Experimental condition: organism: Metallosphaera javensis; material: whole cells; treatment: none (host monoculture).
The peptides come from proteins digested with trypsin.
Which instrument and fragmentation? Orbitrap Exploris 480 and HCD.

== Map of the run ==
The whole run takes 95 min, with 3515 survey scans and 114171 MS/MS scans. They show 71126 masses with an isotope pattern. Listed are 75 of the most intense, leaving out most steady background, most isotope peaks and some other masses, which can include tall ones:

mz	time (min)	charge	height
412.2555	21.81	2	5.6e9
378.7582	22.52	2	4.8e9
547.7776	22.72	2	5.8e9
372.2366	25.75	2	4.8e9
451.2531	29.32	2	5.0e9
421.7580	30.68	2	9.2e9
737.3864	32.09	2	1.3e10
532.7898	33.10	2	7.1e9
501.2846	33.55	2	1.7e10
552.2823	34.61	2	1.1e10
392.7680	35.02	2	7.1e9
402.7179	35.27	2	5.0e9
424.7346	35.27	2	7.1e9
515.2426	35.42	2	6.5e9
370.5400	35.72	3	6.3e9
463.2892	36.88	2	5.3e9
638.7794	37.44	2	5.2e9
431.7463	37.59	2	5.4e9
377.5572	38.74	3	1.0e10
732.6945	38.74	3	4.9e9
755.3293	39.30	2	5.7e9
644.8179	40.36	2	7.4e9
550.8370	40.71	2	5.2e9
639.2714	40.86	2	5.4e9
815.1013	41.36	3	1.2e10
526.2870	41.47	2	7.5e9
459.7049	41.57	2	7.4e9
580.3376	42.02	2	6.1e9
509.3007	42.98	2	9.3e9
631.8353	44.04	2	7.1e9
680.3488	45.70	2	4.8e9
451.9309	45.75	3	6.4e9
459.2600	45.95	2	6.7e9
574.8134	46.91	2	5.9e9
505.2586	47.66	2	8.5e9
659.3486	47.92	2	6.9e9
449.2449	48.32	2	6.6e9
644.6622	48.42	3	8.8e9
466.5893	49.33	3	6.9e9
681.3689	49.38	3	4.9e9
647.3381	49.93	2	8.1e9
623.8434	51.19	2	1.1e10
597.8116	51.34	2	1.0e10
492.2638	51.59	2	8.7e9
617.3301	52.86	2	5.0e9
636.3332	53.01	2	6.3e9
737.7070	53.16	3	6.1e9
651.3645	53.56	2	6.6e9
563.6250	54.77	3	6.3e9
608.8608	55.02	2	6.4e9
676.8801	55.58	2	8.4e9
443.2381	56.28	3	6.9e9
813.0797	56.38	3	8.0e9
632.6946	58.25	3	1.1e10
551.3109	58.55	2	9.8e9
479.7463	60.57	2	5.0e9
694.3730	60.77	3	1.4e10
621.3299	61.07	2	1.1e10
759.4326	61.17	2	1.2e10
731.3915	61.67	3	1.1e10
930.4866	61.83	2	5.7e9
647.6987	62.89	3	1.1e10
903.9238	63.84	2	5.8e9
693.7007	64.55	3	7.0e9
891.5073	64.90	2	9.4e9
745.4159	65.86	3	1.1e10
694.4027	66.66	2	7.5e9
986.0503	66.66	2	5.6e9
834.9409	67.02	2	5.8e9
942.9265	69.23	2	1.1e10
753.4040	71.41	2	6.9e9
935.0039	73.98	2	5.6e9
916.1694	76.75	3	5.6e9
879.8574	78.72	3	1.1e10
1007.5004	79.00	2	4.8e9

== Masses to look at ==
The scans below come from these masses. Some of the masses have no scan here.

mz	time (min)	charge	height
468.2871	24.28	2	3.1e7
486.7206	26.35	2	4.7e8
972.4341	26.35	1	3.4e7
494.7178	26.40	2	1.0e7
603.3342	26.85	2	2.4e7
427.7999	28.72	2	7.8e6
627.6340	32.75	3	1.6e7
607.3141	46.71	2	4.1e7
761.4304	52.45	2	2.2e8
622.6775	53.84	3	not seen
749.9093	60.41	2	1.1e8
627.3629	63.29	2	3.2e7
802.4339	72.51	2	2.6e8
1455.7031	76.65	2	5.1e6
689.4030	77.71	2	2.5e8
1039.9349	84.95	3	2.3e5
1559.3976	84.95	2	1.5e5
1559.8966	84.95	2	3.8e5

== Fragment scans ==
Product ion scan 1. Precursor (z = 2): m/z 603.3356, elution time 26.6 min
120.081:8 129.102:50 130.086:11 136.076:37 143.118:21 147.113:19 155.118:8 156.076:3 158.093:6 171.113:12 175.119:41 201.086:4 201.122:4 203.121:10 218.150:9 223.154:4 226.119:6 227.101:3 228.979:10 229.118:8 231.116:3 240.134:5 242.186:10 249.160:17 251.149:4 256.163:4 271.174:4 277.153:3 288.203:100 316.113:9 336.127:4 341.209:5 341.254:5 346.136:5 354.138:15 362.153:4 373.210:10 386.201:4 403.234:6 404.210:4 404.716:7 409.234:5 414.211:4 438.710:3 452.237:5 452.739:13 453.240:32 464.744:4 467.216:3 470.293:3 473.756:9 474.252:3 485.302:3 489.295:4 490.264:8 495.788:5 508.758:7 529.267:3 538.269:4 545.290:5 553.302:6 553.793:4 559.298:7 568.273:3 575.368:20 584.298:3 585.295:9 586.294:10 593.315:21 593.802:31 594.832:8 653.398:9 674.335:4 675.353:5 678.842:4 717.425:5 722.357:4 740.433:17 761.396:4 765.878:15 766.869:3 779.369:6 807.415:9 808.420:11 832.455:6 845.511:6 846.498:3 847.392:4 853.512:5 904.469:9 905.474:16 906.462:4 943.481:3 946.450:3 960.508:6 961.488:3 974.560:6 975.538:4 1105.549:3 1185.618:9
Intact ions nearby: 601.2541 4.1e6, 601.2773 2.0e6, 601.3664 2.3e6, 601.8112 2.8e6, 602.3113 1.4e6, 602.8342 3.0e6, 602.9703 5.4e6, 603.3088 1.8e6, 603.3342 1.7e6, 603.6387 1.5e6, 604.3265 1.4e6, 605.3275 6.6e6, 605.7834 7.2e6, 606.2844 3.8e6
Labelled peaks:
147.11: y1 +K
218.15: y2 +A
489.30: y5 +SAL
717.43: y7 +EV
845.51: y8 +K
974.56: y9 +E
553.30: y10++ +M
231.12: b2 +VM
129.10: y1-H2O
130.09: y1-NH3
201.12: y2-NH3
203.12: a2
Putative peptide: VMEKEVSALAK picked at isotope +1
Confidence: 90%

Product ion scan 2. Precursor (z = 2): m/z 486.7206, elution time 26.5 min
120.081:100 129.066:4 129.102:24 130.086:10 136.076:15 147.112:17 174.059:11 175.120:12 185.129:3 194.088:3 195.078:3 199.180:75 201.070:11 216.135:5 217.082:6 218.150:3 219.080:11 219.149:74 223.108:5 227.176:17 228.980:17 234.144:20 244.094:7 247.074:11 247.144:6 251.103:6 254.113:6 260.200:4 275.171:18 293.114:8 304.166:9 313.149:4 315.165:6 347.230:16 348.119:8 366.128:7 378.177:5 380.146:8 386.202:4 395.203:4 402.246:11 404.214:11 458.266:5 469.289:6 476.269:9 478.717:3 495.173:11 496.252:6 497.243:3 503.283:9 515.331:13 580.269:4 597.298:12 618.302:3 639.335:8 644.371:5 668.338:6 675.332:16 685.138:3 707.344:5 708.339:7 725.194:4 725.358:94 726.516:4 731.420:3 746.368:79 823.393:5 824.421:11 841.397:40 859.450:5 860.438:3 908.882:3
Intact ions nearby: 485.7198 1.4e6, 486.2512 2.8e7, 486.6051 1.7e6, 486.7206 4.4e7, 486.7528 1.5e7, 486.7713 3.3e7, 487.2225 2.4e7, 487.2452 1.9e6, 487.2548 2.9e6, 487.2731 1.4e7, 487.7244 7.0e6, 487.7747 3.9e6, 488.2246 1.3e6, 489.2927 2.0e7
Labelled peaks:
147.11: y1 +K
234.14: y2 +S
347.23: y3 +L
476.27: y4 +E
639.34: y5 +Y
841.40: y7 +DS
247.07: b2 +MD
129.10: y1-H2O
130.09: y1-NH3
216.14: y2-H2O
458.27: y4-H2O
219.08: a2
136.08: immonium Y
Putative peptide: MDSYELSK
Confidence: 99%
Probable second peptide in the scan: FVGATTYGR/2 at m/z 486.25, with y1 175.12, b2 247.14, b3 304.17, y3 395.20, y4 496.25, y5 597.30, y6 668.34, y7 725.36, y8 824.42

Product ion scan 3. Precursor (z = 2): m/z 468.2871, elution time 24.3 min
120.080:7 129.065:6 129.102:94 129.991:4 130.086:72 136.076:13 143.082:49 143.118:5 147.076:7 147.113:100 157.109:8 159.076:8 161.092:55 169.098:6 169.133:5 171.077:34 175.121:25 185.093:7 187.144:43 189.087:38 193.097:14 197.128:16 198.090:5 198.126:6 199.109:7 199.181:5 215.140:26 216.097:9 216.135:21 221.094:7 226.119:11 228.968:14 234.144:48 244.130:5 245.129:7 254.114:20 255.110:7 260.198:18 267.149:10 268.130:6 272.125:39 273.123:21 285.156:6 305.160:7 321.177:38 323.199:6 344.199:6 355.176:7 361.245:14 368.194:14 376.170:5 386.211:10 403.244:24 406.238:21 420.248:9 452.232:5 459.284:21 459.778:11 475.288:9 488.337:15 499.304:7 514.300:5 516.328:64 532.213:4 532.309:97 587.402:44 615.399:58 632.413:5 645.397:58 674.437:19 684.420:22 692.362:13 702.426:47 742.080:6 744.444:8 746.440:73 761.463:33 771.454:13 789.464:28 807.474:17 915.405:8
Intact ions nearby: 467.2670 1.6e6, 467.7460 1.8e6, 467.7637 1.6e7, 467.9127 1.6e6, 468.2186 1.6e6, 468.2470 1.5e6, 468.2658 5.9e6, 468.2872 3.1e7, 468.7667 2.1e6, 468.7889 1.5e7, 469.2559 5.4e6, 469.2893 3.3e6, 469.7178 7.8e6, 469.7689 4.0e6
Labelled peaks:
147.11: y1 +K
234.14: y2 +S
321.18: y3 +S
420.25: y4 +V
403.24: b3 +RFV
516.33: b4 +I
615.40: b5 +V
702.43: b6 +S
789.46: b7 +S
129.10: y1-H2O
130.09: y1-NH3
216.14: y2-H2O
761.46: y7-H2O
499.30: b4-NH3
684.42: b6-H2O
771.45: b7-H2O
488.34: a4
587.40: a5
674.44: a6
459.28: prec-H2O++
459.78: prec-NH3++
120.08: immonium F
Putative peptide: RFVIVSSK
Confidence: 99%

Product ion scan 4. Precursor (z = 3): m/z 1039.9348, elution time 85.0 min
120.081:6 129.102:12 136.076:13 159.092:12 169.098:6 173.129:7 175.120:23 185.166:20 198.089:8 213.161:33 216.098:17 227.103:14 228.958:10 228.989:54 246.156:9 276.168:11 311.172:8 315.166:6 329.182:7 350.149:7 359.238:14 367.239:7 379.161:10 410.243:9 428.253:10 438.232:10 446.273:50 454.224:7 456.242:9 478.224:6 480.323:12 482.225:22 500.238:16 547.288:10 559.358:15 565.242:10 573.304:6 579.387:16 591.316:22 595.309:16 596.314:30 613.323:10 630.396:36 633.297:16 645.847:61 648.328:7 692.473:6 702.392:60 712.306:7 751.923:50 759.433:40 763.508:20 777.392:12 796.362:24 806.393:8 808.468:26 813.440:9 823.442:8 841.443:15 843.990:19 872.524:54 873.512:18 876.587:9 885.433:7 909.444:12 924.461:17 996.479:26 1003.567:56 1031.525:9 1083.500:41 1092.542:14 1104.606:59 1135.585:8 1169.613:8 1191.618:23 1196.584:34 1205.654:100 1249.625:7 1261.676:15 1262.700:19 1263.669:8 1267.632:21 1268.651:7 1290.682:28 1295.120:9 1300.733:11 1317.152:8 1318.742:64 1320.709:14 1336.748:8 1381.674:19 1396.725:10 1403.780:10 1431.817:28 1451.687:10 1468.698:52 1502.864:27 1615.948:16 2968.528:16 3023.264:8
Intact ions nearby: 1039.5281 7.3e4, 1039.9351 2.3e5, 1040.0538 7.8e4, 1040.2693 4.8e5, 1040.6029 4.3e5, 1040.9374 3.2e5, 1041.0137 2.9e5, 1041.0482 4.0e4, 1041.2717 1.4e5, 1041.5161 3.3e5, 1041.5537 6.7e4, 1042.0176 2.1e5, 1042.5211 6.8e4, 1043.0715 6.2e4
Labelled peaks:
175.12: y1 +R
246.16: y2 +A
359.24: y3 +L
446.27: y4 +S
559.36: y5 +L
630.40: y6 +A
759.43: y7 +E
872.52: y8 +I
1003.57: y9 +M
1104.61: y10 +T
1205.65: y11 +T
1318.74: y12 +L
1431.82: y13 +L
751.92: y14++ +A
808.47: y15++ +I
213.16: b2 +IV
428.25: b4 +SQ
591.32: b5 +Y
777.39: b6 +W
924.46: b7 +F
1092.54: b9 +PA
1191.62: b10 +V
1290.68: b11 +V
1403.78: b12 +L
1502.86: b13 +V
1615.95: b14 +I
1300.73: y12-H2O
1336.75: y24-H2O++
410.24: b4-H2O
573.30: b5-H2O
185.17: a2
1262.70: a11
169.10: internal PA
198.09: internal SQ-H2O
216.10: internal SQ
315.17: internal VSQ
350.15: internal YW
379.16: internal SQY
565.24: internal SQYW
579.39: internal PAVVLV
120.08: immonium F
136.08: immonium Y
159.09: immonium W
Putative peptide: IVSQYWFPAVVLVIALLTTMIEALSLAR
Confidence: 99%

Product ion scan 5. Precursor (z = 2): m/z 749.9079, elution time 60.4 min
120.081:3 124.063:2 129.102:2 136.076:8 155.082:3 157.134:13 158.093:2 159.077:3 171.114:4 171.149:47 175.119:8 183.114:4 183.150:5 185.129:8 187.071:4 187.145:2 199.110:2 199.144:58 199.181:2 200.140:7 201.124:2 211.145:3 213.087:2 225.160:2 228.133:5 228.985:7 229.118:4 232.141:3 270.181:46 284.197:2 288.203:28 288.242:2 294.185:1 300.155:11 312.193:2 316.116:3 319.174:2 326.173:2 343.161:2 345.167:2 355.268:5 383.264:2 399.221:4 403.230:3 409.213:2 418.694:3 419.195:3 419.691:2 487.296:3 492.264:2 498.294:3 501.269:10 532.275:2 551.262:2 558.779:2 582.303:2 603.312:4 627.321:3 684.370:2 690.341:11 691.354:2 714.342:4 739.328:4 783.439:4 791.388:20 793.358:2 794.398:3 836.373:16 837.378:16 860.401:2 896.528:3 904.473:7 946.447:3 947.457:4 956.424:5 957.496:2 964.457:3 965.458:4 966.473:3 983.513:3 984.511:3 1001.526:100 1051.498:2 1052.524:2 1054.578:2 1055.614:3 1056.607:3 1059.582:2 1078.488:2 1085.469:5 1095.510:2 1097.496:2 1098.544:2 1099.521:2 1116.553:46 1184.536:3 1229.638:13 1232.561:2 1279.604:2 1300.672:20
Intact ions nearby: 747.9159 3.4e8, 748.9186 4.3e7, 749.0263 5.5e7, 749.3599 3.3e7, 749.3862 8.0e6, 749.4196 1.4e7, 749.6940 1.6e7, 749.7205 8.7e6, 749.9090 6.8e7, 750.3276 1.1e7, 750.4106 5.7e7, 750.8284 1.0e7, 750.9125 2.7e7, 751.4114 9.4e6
Labelled peaks:
175.12: y1 +R
288.20: y2 +L
403.23: y3 +D
532.28: y4 +E
603.31: y5 +A
690.34: y6 +S
791.39: y7 +T
904.47: y8 +L
1001.53: y9 +P
501.27: y9++
1116.55: y10 +D
558.78: y10++
1229.64: y11 +I
1300.67: y12 +A
199.14: b2 +VV
270.18: b3 +A
383.26: b4 +I
498.29: b5 +D
158.09: y1-NH3
983.51: y9-H2O
492.26: y9-H2O++
1098.54: y10-H2O
1099.52: y10-NH3
171.15: a2
355.27: a4
157.13: internal AI-CO
159.08: internal SA
171.11: internal VA
183.15: internal PL-CO
185.13: internal AI
201.12: internal ID-CO
211.15: internal PL
213.09: internal DP
229.12: internal ID
284.20: internal VAI
300.16: internal AID
312.19: internal PLT
326.17: internal IDP
399.22: internal VAID
984.51: y9-H2O 13C
Putative peptide: VVAIDPLTSAEDLR
Confidence: 99%
Probable second peptide in the scan: DAEVEYWEVM(+15.99)GR/2 at m/z 750.33, with b2 187.07, y2 232.14, b3 316.12, y7 956.42, y8 1085.47, y9 1184.54

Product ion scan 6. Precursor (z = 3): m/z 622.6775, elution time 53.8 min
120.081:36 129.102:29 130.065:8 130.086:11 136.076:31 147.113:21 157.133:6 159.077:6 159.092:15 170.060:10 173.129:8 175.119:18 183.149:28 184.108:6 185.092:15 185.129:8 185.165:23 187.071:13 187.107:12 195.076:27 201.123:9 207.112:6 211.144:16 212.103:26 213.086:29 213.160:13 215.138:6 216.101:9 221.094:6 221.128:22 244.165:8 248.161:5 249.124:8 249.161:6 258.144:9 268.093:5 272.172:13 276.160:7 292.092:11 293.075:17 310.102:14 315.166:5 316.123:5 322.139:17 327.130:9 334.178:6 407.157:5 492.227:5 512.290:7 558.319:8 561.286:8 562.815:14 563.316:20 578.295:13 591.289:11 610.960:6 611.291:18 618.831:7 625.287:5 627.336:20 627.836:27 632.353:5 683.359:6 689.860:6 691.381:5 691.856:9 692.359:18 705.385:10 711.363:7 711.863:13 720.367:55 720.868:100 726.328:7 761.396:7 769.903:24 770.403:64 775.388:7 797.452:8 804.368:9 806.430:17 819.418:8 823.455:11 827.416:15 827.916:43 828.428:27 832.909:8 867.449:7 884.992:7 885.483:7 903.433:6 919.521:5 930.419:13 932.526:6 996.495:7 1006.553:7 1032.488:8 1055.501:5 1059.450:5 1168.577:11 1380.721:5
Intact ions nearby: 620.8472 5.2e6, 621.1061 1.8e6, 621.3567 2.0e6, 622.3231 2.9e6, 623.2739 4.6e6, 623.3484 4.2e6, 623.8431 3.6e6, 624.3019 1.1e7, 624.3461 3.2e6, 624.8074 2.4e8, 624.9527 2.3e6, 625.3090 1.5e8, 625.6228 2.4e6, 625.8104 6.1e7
Labelled peaks: none made
Putative peptide: not identified

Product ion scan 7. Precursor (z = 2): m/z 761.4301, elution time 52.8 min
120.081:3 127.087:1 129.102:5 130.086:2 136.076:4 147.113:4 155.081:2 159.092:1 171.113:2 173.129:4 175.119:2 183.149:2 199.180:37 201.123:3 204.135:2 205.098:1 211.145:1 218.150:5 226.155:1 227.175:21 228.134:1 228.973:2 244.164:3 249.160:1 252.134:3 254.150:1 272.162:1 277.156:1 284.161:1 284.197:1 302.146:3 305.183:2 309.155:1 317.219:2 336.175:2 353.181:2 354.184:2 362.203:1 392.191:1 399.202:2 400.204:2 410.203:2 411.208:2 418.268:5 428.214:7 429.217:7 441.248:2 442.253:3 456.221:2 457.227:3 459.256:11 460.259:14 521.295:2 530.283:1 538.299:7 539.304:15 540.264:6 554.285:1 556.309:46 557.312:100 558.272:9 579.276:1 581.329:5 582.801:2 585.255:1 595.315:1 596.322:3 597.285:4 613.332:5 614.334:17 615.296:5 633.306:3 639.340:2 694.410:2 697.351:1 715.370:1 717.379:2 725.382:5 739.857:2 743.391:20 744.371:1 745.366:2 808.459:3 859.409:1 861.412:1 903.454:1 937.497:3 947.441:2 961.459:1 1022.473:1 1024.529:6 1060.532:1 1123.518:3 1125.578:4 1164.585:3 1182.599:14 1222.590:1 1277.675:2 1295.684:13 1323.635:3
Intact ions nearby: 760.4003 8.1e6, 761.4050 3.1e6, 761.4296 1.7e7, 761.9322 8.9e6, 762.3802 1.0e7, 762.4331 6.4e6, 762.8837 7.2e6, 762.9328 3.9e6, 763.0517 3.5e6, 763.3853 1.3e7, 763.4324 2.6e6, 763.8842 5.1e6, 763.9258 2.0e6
Labelled peaks:
147.11: y1 +K
218.15: y2 +A
317.22: y3 +V
418.27: y4 +T
581.33: y5 +Y
694.41: y6 +L
808.46: y7 +N
937.50: y8 +E
1024.53: y9 +S
1125.58: y10 +T
1182.60: y11 +G
1295.68: y12 +L
227.18: b2 +II
129.10: y1-H2O
130.09: y1-NH3
201.12: y2-NH3
554.29: y10-H2O++
1164.59: y11-H2O
582.80: y11-H2O++
1277.68: y12-H2O
639.34: y12-H2O++
199.18: a2
254.15: internal LGT-H2O
272.16: internal LGT
284.20: internal ILG
136.08: immonium Y
Putative peptide: IILGTSENLYTVAK
Confidence: 99%
Probable second peptide in the scan: TVTVTYNPYYFR/2 at m/z 762.38, with y1 175.12, y5 745.37, y6 859.41, y7 1022.47, y8 1123.52, y9 1222.59, y10 1323.64

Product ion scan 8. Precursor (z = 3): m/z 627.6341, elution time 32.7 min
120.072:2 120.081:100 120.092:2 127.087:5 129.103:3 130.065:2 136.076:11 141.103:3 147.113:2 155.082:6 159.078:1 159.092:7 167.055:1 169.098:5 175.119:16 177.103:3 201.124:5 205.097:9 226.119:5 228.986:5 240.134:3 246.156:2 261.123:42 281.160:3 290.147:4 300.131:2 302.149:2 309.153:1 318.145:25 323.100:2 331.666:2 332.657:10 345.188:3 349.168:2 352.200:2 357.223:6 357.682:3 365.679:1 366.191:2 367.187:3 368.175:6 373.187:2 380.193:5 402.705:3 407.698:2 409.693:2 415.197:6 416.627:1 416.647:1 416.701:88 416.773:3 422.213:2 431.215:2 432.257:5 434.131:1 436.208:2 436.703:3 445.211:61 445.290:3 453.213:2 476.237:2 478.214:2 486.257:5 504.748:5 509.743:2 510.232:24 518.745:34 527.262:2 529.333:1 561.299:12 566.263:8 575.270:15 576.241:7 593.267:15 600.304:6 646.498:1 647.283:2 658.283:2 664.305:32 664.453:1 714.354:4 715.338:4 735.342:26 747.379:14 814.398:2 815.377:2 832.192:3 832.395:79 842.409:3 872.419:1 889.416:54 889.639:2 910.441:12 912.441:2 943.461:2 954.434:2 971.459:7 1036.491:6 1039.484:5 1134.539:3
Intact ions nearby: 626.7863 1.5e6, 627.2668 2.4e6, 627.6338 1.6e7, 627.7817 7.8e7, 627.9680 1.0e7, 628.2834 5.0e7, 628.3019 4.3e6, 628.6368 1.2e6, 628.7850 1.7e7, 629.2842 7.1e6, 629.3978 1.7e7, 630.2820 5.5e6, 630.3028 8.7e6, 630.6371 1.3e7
Labelled peaks: none made
Putative peptide: unknown

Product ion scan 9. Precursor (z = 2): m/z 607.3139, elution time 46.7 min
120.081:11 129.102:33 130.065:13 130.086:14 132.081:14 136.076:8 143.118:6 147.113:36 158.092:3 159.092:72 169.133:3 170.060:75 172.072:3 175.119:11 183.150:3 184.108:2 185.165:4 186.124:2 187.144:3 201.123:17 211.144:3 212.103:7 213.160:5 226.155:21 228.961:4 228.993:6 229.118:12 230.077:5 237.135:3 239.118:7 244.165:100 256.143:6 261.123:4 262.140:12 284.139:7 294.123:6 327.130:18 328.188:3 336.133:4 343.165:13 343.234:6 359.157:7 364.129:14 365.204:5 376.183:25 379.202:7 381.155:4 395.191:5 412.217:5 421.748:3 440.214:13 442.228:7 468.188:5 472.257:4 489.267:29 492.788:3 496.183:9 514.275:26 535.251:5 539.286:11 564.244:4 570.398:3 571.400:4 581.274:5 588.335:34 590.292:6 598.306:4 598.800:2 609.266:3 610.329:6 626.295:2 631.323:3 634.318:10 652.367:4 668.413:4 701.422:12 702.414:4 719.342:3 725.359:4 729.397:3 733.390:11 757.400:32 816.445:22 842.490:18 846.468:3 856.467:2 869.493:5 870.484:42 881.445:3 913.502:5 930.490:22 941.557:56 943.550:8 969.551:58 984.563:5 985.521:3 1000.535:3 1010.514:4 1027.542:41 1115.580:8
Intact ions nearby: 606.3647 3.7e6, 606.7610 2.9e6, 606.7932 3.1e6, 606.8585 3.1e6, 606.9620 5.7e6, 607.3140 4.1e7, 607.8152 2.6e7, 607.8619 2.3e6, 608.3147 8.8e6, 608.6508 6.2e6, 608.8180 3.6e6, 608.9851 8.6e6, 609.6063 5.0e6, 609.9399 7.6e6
Labelled peaks: none made
Putative peptide: unidentified

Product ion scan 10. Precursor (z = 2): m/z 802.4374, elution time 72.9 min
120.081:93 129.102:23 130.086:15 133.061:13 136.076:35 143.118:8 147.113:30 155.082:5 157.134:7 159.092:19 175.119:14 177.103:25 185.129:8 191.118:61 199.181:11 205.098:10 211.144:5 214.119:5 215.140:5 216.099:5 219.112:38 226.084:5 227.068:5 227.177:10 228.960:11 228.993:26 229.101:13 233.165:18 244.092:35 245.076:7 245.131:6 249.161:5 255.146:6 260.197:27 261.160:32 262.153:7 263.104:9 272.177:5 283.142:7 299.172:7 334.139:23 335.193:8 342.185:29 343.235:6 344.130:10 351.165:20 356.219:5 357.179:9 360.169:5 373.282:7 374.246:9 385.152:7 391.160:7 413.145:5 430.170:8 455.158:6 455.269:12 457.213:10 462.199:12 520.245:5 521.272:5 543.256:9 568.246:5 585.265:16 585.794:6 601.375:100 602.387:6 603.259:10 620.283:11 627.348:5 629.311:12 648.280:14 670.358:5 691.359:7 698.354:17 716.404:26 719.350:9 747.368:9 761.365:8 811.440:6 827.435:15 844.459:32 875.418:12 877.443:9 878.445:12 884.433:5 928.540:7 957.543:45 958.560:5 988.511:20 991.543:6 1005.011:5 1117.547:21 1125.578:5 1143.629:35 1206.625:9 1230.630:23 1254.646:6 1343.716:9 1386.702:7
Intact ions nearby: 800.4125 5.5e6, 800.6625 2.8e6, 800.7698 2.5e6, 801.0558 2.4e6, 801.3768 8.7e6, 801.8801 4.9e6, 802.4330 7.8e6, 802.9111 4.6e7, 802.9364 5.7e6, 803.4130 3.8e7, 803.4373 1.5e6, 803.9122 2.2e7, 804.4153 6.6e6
Labelled peaks:
175.12: y1 +R
262.15: y2 +S
520.25: y4 +EE
747.37: y6 +NL
875.42: y7 +Q
988.51: y8 +L
1117.55: y9 +E
1230.63: y10 +L
1343.72: y11 +I
261.16: b2 +LF
374.25: b3 +I
233.17: a2
120.08: immonium F
Putative peptide: LFILELQNLEESR
Confidence: 99%
Probable second peptide in the scan: AFDQWLQDPMIIK/2 at m/z 802.91, with y1 147.11, b2 219.11, y2 260.20, b3 334.14, y3 373.28, b4 462.20, y5 601.38, b5 648.28, y6 716.40, b6 761.37, y7 844.46, y8 957.54, y9 1143.63

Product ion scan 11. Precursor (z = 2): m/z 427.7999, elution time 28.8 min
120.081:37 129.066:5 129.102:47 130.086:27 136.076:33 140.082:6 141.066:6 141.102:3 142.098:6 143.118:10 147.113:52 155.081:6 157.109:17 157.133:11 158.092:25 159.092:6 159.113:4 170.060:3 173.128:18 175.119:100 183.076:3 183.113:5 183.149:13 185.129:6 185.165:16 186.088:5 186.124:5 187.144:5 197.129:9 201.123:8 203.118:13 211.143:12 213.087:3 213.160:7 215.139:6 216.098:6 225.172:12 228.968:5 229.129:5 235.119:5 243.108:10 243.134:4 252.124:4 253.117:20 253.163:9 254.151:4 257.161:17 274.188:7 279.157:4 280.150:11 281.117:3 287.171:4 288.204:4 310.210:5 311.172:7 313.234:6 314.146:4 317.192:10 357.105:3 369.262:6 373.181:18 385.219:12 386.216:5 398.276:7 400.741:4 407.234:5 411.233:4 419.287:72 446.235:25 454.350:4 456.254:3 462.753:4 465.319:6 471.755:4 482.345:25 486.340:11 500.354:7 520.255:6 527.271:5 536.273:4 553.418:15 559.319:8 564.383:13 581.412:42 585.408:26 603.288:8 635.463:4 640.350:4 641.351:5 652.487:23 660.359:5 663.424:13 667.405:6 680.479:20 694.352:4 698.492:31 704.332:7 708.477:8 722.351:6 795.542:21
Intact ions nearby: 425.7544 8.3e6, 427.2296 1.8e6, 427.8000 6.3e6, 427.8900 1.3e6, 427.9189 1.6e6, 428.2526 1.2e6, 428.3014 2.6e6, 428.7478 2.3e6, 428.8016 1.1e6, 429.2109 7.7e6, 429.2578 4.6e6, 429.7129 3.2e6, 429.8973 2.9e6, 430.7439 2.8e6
Labelled peaks:
175.12: y1 +R
274.19: y2 +V
486.34: y4 +LV
585.41: y5 +V
698.49: y6 +L
369.26: b3 +RLV
482.35: b4 +L
581.41: b5 +V
680.48: b6 +V
157.11: y1-H2O
158.09: y1-NH3
257.16: y2-NH3
253.16: b2-NH3
465.32: b4-NH3
564.38: b5-NH3
454.35: a4
553.42: a5
652.49: a6
419.29: prec-NH3++
Putative peptide: RLVLVVR
Confidence: 99%

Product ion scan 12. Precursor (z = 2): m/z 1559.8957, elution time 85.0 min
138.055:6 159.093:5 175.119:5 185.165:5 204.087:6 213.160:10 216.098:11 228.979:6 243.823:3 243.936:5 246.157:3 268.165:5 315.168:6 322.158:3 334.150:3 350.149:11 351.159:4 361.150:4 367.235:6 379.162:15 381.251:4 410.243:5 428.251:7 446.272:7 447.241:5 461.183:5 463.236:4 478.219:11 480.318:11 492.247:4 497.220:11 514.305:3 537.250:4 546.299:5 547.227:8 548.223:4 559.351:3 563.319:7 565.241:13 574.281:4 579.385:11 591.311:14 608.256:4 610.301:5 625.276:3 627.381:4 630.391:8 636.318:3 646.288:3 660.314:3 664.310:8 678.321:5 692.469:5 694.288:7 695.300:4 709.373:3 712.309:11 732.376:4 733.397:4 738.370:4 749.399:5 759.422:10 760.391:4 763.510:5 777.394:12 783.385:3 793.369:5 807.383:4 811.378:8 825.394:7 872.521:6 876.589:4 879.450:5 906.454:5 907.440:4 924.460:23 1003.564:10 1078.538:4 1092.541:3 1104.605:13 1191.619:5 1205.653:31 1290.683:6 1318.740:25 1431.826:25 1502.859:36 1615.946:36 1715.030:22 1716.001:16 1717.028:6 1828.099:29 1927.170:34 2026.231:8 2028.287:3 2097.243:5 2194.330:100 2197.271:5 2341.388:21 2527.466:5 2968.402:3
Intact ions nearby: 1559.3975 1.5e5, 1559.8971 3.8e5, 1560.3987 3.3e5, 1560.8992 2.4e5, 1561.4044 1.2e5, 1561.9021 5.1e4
Labelled peaks:
175.12: y1 +R
246.16: y2 +A
446.27: y4 +SL
559.35: y5 +L
630.39: y6 +A
872.52: y8 +IE
1003.56: y9 +M
1104.61: y10 +T
1205.65: y11 +T
1318.74: y12 +L
1431.83: y13 +L
1715.03: y16 +VIA
1828.10: y17 +L
1927.17: y18 +V
2026.23: y19 +V
2097.24: y20 +A
2194.33: y21 +P
2341.39: y22 +F
2527.47: y23 +W
213.16: b2 +IV
428.25: b4 +SQ
591.31: b5 +Y
777.39: b6 +W
924.46: b7 +F
1092.54: b9 +PA
1191.62: b10 +V
1290.68: b11 +V
1502.86: b13 +LV
1615.95: b14 +I
410.24: b4-H2O
574.28: b5-NH3
906.45: b7-H2O
907.44: b7-NH3
185.17: a2
563.32: a5
749.40: a6
216.10: internal SQ
268.17: internal PAV
315.17: internal VSQ
322.16: internal YW-CO
350.15: internal YW
361.15: internal SQY-H2O
367.24: internal PAVV
379.16: internal SQY
480.32: internal PAVVL
497.22: internal YWF
565.24: internal SQYW
579.39: internal PAVVLV
625.28: internal QYWF
159.09: immonium W
Putative peptide: IVSQYWFPAVVLVIALLTTMIEALSLAR picked at isotope +1
Confidence: 99%

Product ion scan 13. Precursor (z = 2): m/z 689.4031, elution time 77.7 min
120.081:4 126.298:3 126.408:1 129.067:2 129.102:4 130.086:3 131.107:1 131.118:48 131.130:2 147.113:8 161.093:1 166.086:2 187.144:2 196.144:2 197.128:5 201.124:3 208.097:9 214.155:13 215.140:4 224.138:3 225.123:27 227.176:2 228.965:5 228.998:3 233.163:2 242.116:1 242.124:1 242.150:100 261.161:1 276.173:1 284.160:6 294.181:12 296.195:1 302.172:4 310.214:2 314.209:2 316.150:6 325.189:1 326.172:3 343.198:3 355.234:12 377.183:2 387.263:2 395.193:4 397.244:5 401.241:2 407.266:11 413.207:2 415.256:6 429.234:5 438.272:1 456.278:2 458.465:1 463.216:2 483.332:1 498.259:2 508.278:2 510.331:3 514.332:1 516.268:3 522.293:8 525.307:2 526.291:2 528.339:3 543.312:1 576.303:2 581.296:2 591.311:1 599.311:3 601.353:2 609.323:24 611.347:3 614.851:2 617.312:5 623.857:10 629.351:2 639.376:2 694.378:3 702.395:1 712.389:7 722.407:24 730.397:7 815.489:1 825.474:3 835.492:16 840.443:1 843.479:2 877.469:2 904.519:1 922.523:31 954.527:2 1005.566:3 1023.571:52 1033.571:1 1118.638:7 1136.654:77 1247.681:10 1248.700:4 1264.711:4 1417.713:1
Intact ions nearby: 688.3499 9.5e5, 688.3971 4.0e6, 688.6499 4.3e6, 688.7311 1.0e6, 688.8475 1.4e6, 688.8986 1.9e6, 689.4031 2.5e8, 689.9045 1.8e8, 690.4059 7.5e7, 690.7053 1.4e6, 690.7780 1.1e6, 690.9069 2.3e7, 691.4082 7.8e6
Labelled peaks:
147.11: y1 +K
294.18: y2 +F
407.27: y3 +L
522.29: y4 +D
609.32: y5 +S
722.41: y6 +L
835.49: y7 +L
922.52: y8 +S
1023.57: y9 +T
1136.65: y10 +L
1264.71: y11 +Q
242.15: b2 +IQ
355.23: b3 +L
456.28: b4 +T
543.31: b5 +S
129.10: y1-H2O
130.09: y1-NH3
591.31: y5-H2O
904.52: y8-H2O
1005.57: y9-H2O
1118.64: y10-H2O
1247.68: y11-NH3
623.86: y11-H2O++
224.14: b2-H2O
225.12: b2-NH3
438.27: b4-H2O
525.31: b5-H2O
526.29: b5-NH3
639.38: b6-NH3
214.16: a2
187.14: internal LT-CO
197.13: internal LT-H2O
201.12: internal SL
215.14: internal LT
227.18: internal LL
233.16: internal LF-CO
261.16: internal LF
284.16: internal LTS-H2O
296.20: internal SLL-H2O
302.17: internal LTS
314.21: internal SLL
316.15: internal LSD
325.19: internal QLT-H2O
343.20: internal QLT
401.24: internal SLLS
415.26: internal LTSL
429.23: internal LLSD
463.22: internal SDLF
120.08: immonium F
Putative peptide: IQLTSLLSDLFK
Confidence: 99%

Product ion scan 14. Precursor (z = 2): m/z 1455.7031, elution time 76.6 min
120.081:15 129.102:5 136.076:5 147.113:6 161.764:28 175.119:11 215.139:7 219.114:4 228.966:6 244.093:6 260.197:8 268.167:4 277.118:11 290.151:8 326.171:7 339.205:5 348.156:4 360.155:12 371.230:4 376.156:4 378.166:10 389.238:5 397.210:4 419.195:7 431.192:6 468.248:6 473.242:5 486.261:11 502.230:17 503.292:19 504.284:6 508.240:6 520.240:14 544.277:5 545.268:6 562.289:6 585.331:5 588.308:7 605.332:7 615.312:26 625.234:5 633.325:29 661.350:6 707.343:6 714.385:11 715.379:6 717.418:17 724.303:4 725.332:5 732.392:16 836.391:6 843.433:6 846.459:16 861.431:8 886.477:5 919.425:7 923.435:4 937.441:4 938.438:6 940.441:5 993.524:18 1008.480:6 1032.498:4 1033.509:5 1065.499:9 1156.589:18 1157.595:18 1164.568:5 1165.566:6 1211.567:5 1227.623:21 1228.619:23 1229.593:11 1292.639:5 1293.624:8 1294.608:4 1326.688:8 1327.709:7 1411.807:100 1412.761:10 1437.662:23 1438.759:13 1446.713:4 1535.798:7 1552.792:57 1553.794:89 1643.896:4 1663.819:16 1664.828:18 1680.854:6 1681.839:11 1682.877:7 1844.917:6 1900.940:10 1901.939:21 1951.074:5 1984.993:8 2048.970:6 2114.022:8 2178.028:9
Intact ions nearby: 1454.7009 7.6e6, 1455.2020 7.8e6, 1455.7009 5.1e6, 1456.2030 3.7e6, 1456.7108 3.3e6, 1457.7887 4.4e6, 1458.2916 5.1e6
Labelled peaks:
147.11: y1 +K
260.20: y2 +L
389.24: y3 +E
717.42: y6 +TIN
846.46: y7 +E
993.52: y8 +F
1156.59: y9 +Y
1227.62: y10 +A
1326.69: y11 +V
1552.79: y13 +PE
1680.85: y14 +Q
1900.94: y16 +GY
290.15: b3 +AAF
419.20: b4 +E
520.24: b5 +T
633.33: b6 +L
732.39: b7 +V
861.43: b8 +E
1008.48: b9 +M(+15.99)
1065.50: b10 +G
129.10: y1-H2O
371.23: y3-H2O
486.26: y4-NH3
1663.82: y14-NH3
502.23: b5-H2O
615.31: b6-H2O
714.39: b7-H2O
843.43: b8-H2O
605.33: a6
326.17: internal PEV
348.16: internal AFE
360.16: internal FET-H2O
376.16: internal VEM(+15.99)
378.17: internal FET
397.21: internal PEVA
707.34: internal PEVAYF
120.08: immonium F
136.08: immonium Y
1157.60: y9 13C
1228.62: y10 13C
1553.79: y13 13C
1664.83: y14-NH3 13C
1901.94: y16 13C
Putative peptide: AAFETLVEM(+15.99)GYQPEVAYFETINELK picked at isotope +2
Confidence: 98%

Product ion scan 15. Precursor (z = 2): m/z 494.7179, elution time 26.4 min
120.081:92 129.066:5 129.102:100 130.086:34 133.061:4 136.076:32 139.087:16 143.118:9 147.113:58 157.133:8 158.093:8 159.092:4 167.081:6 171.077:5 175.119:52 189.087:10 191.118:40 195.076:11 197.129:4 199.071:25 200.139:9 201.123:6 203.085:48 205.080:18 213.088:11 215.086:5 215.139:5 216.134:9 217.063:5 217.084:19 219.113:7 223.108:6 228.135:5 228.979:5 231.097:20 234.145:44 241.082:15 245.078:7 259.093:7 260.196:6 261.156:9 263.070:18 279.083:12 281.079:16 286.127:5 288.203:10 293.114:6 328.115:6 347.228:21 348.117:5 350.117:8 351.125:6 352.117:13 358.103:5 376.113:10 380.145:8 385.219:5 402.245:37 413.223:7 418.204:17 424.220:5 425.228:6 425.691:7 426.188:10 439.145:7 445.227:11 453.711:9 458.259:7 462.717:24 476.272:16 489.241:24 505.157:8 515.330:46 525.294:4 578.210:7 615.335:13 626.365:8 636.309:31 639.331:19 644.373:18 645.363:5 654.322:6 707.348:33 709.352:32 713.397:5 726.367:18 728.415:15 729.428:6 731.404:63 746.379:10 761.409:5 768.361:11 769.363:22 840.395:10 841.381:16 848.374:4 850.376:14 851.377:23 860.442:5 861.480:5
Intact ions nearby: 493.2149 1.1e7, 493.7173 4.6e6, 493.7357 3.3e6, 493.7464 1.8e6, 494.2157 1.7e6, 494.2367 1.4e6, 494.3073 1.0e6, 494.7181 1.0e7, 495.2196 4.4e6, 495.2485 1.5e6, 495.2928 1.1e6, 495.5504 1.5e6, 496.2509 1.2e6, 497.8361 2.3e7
Compared with scan 2, this peptide measures about 15.99 Da heavier. Shared peaks include that scan's y1, y2, y3, y4 and y5. Moved by the same mass: scan 2's b2 to 263.07.
Labelled peaks:
147.11: y1 +K
234.15: y2 +S
347.23: y3 +L
476.27: y4 +E
639.33: y5 +Y
726.37: y6 +S
263.07: b2 +M(+15.99)D
129.10: y1-H2O
130.09: y1-NH3
216.13: y2-H2O
458.26: y4-H2O
199.07: b2-CH4SO
578.21: b5-CH4SO
462.72: prec-CH4SO++
380.15: internal SYE
136.08: immonium Y
Putative peptide: M(+15.99)DSYELSK
Confidence: 99%
Probable second peptide in the scan: M(+15.99)MAFAGADR/2 at m/z 493.21, with y1 175.12, b2 279.08, b3 350.12, y4 418.20, y5 489.24, y6 636.31, y7 707.35

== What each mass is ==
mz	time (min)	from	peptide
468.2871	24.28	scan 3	RFVIVSSK
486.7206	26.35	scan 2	MDSYELSK
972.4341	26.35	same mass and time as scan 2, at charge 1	MDSYELSK
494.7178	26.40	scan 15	M(+15.99)DSYELSK
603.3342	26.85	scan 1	VMEKEVSALAK picked at isotope +1
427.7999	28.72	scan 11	RLVLVVR
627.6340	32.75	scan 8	unlabelled
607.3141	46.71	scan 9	unlabelled
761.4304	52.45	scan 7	IILGTSENLYTVAK
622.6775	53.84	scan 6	unlabelled
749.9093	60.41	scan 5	VVAIDPLTSAEDLR
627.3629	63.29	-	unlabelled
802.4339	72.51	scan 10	LFILELQNLEESR
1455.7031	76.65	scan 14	AAFETLVEM(+15.99)GYQPEVAYFETINELK picked at isotope +2
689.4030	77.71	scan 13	IQLTSLLSDLFK
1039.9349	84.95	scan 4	IVSQYWFPAVVLVIALLTTMIEALSLAR
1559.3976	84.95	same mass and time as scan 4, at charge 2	IVSQYWFPAVVLVIALLTTMIEALSLAR
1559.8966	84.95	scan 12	IVSQYWFPAVVLVIALLTTMIEALSLAR picked at isotope +1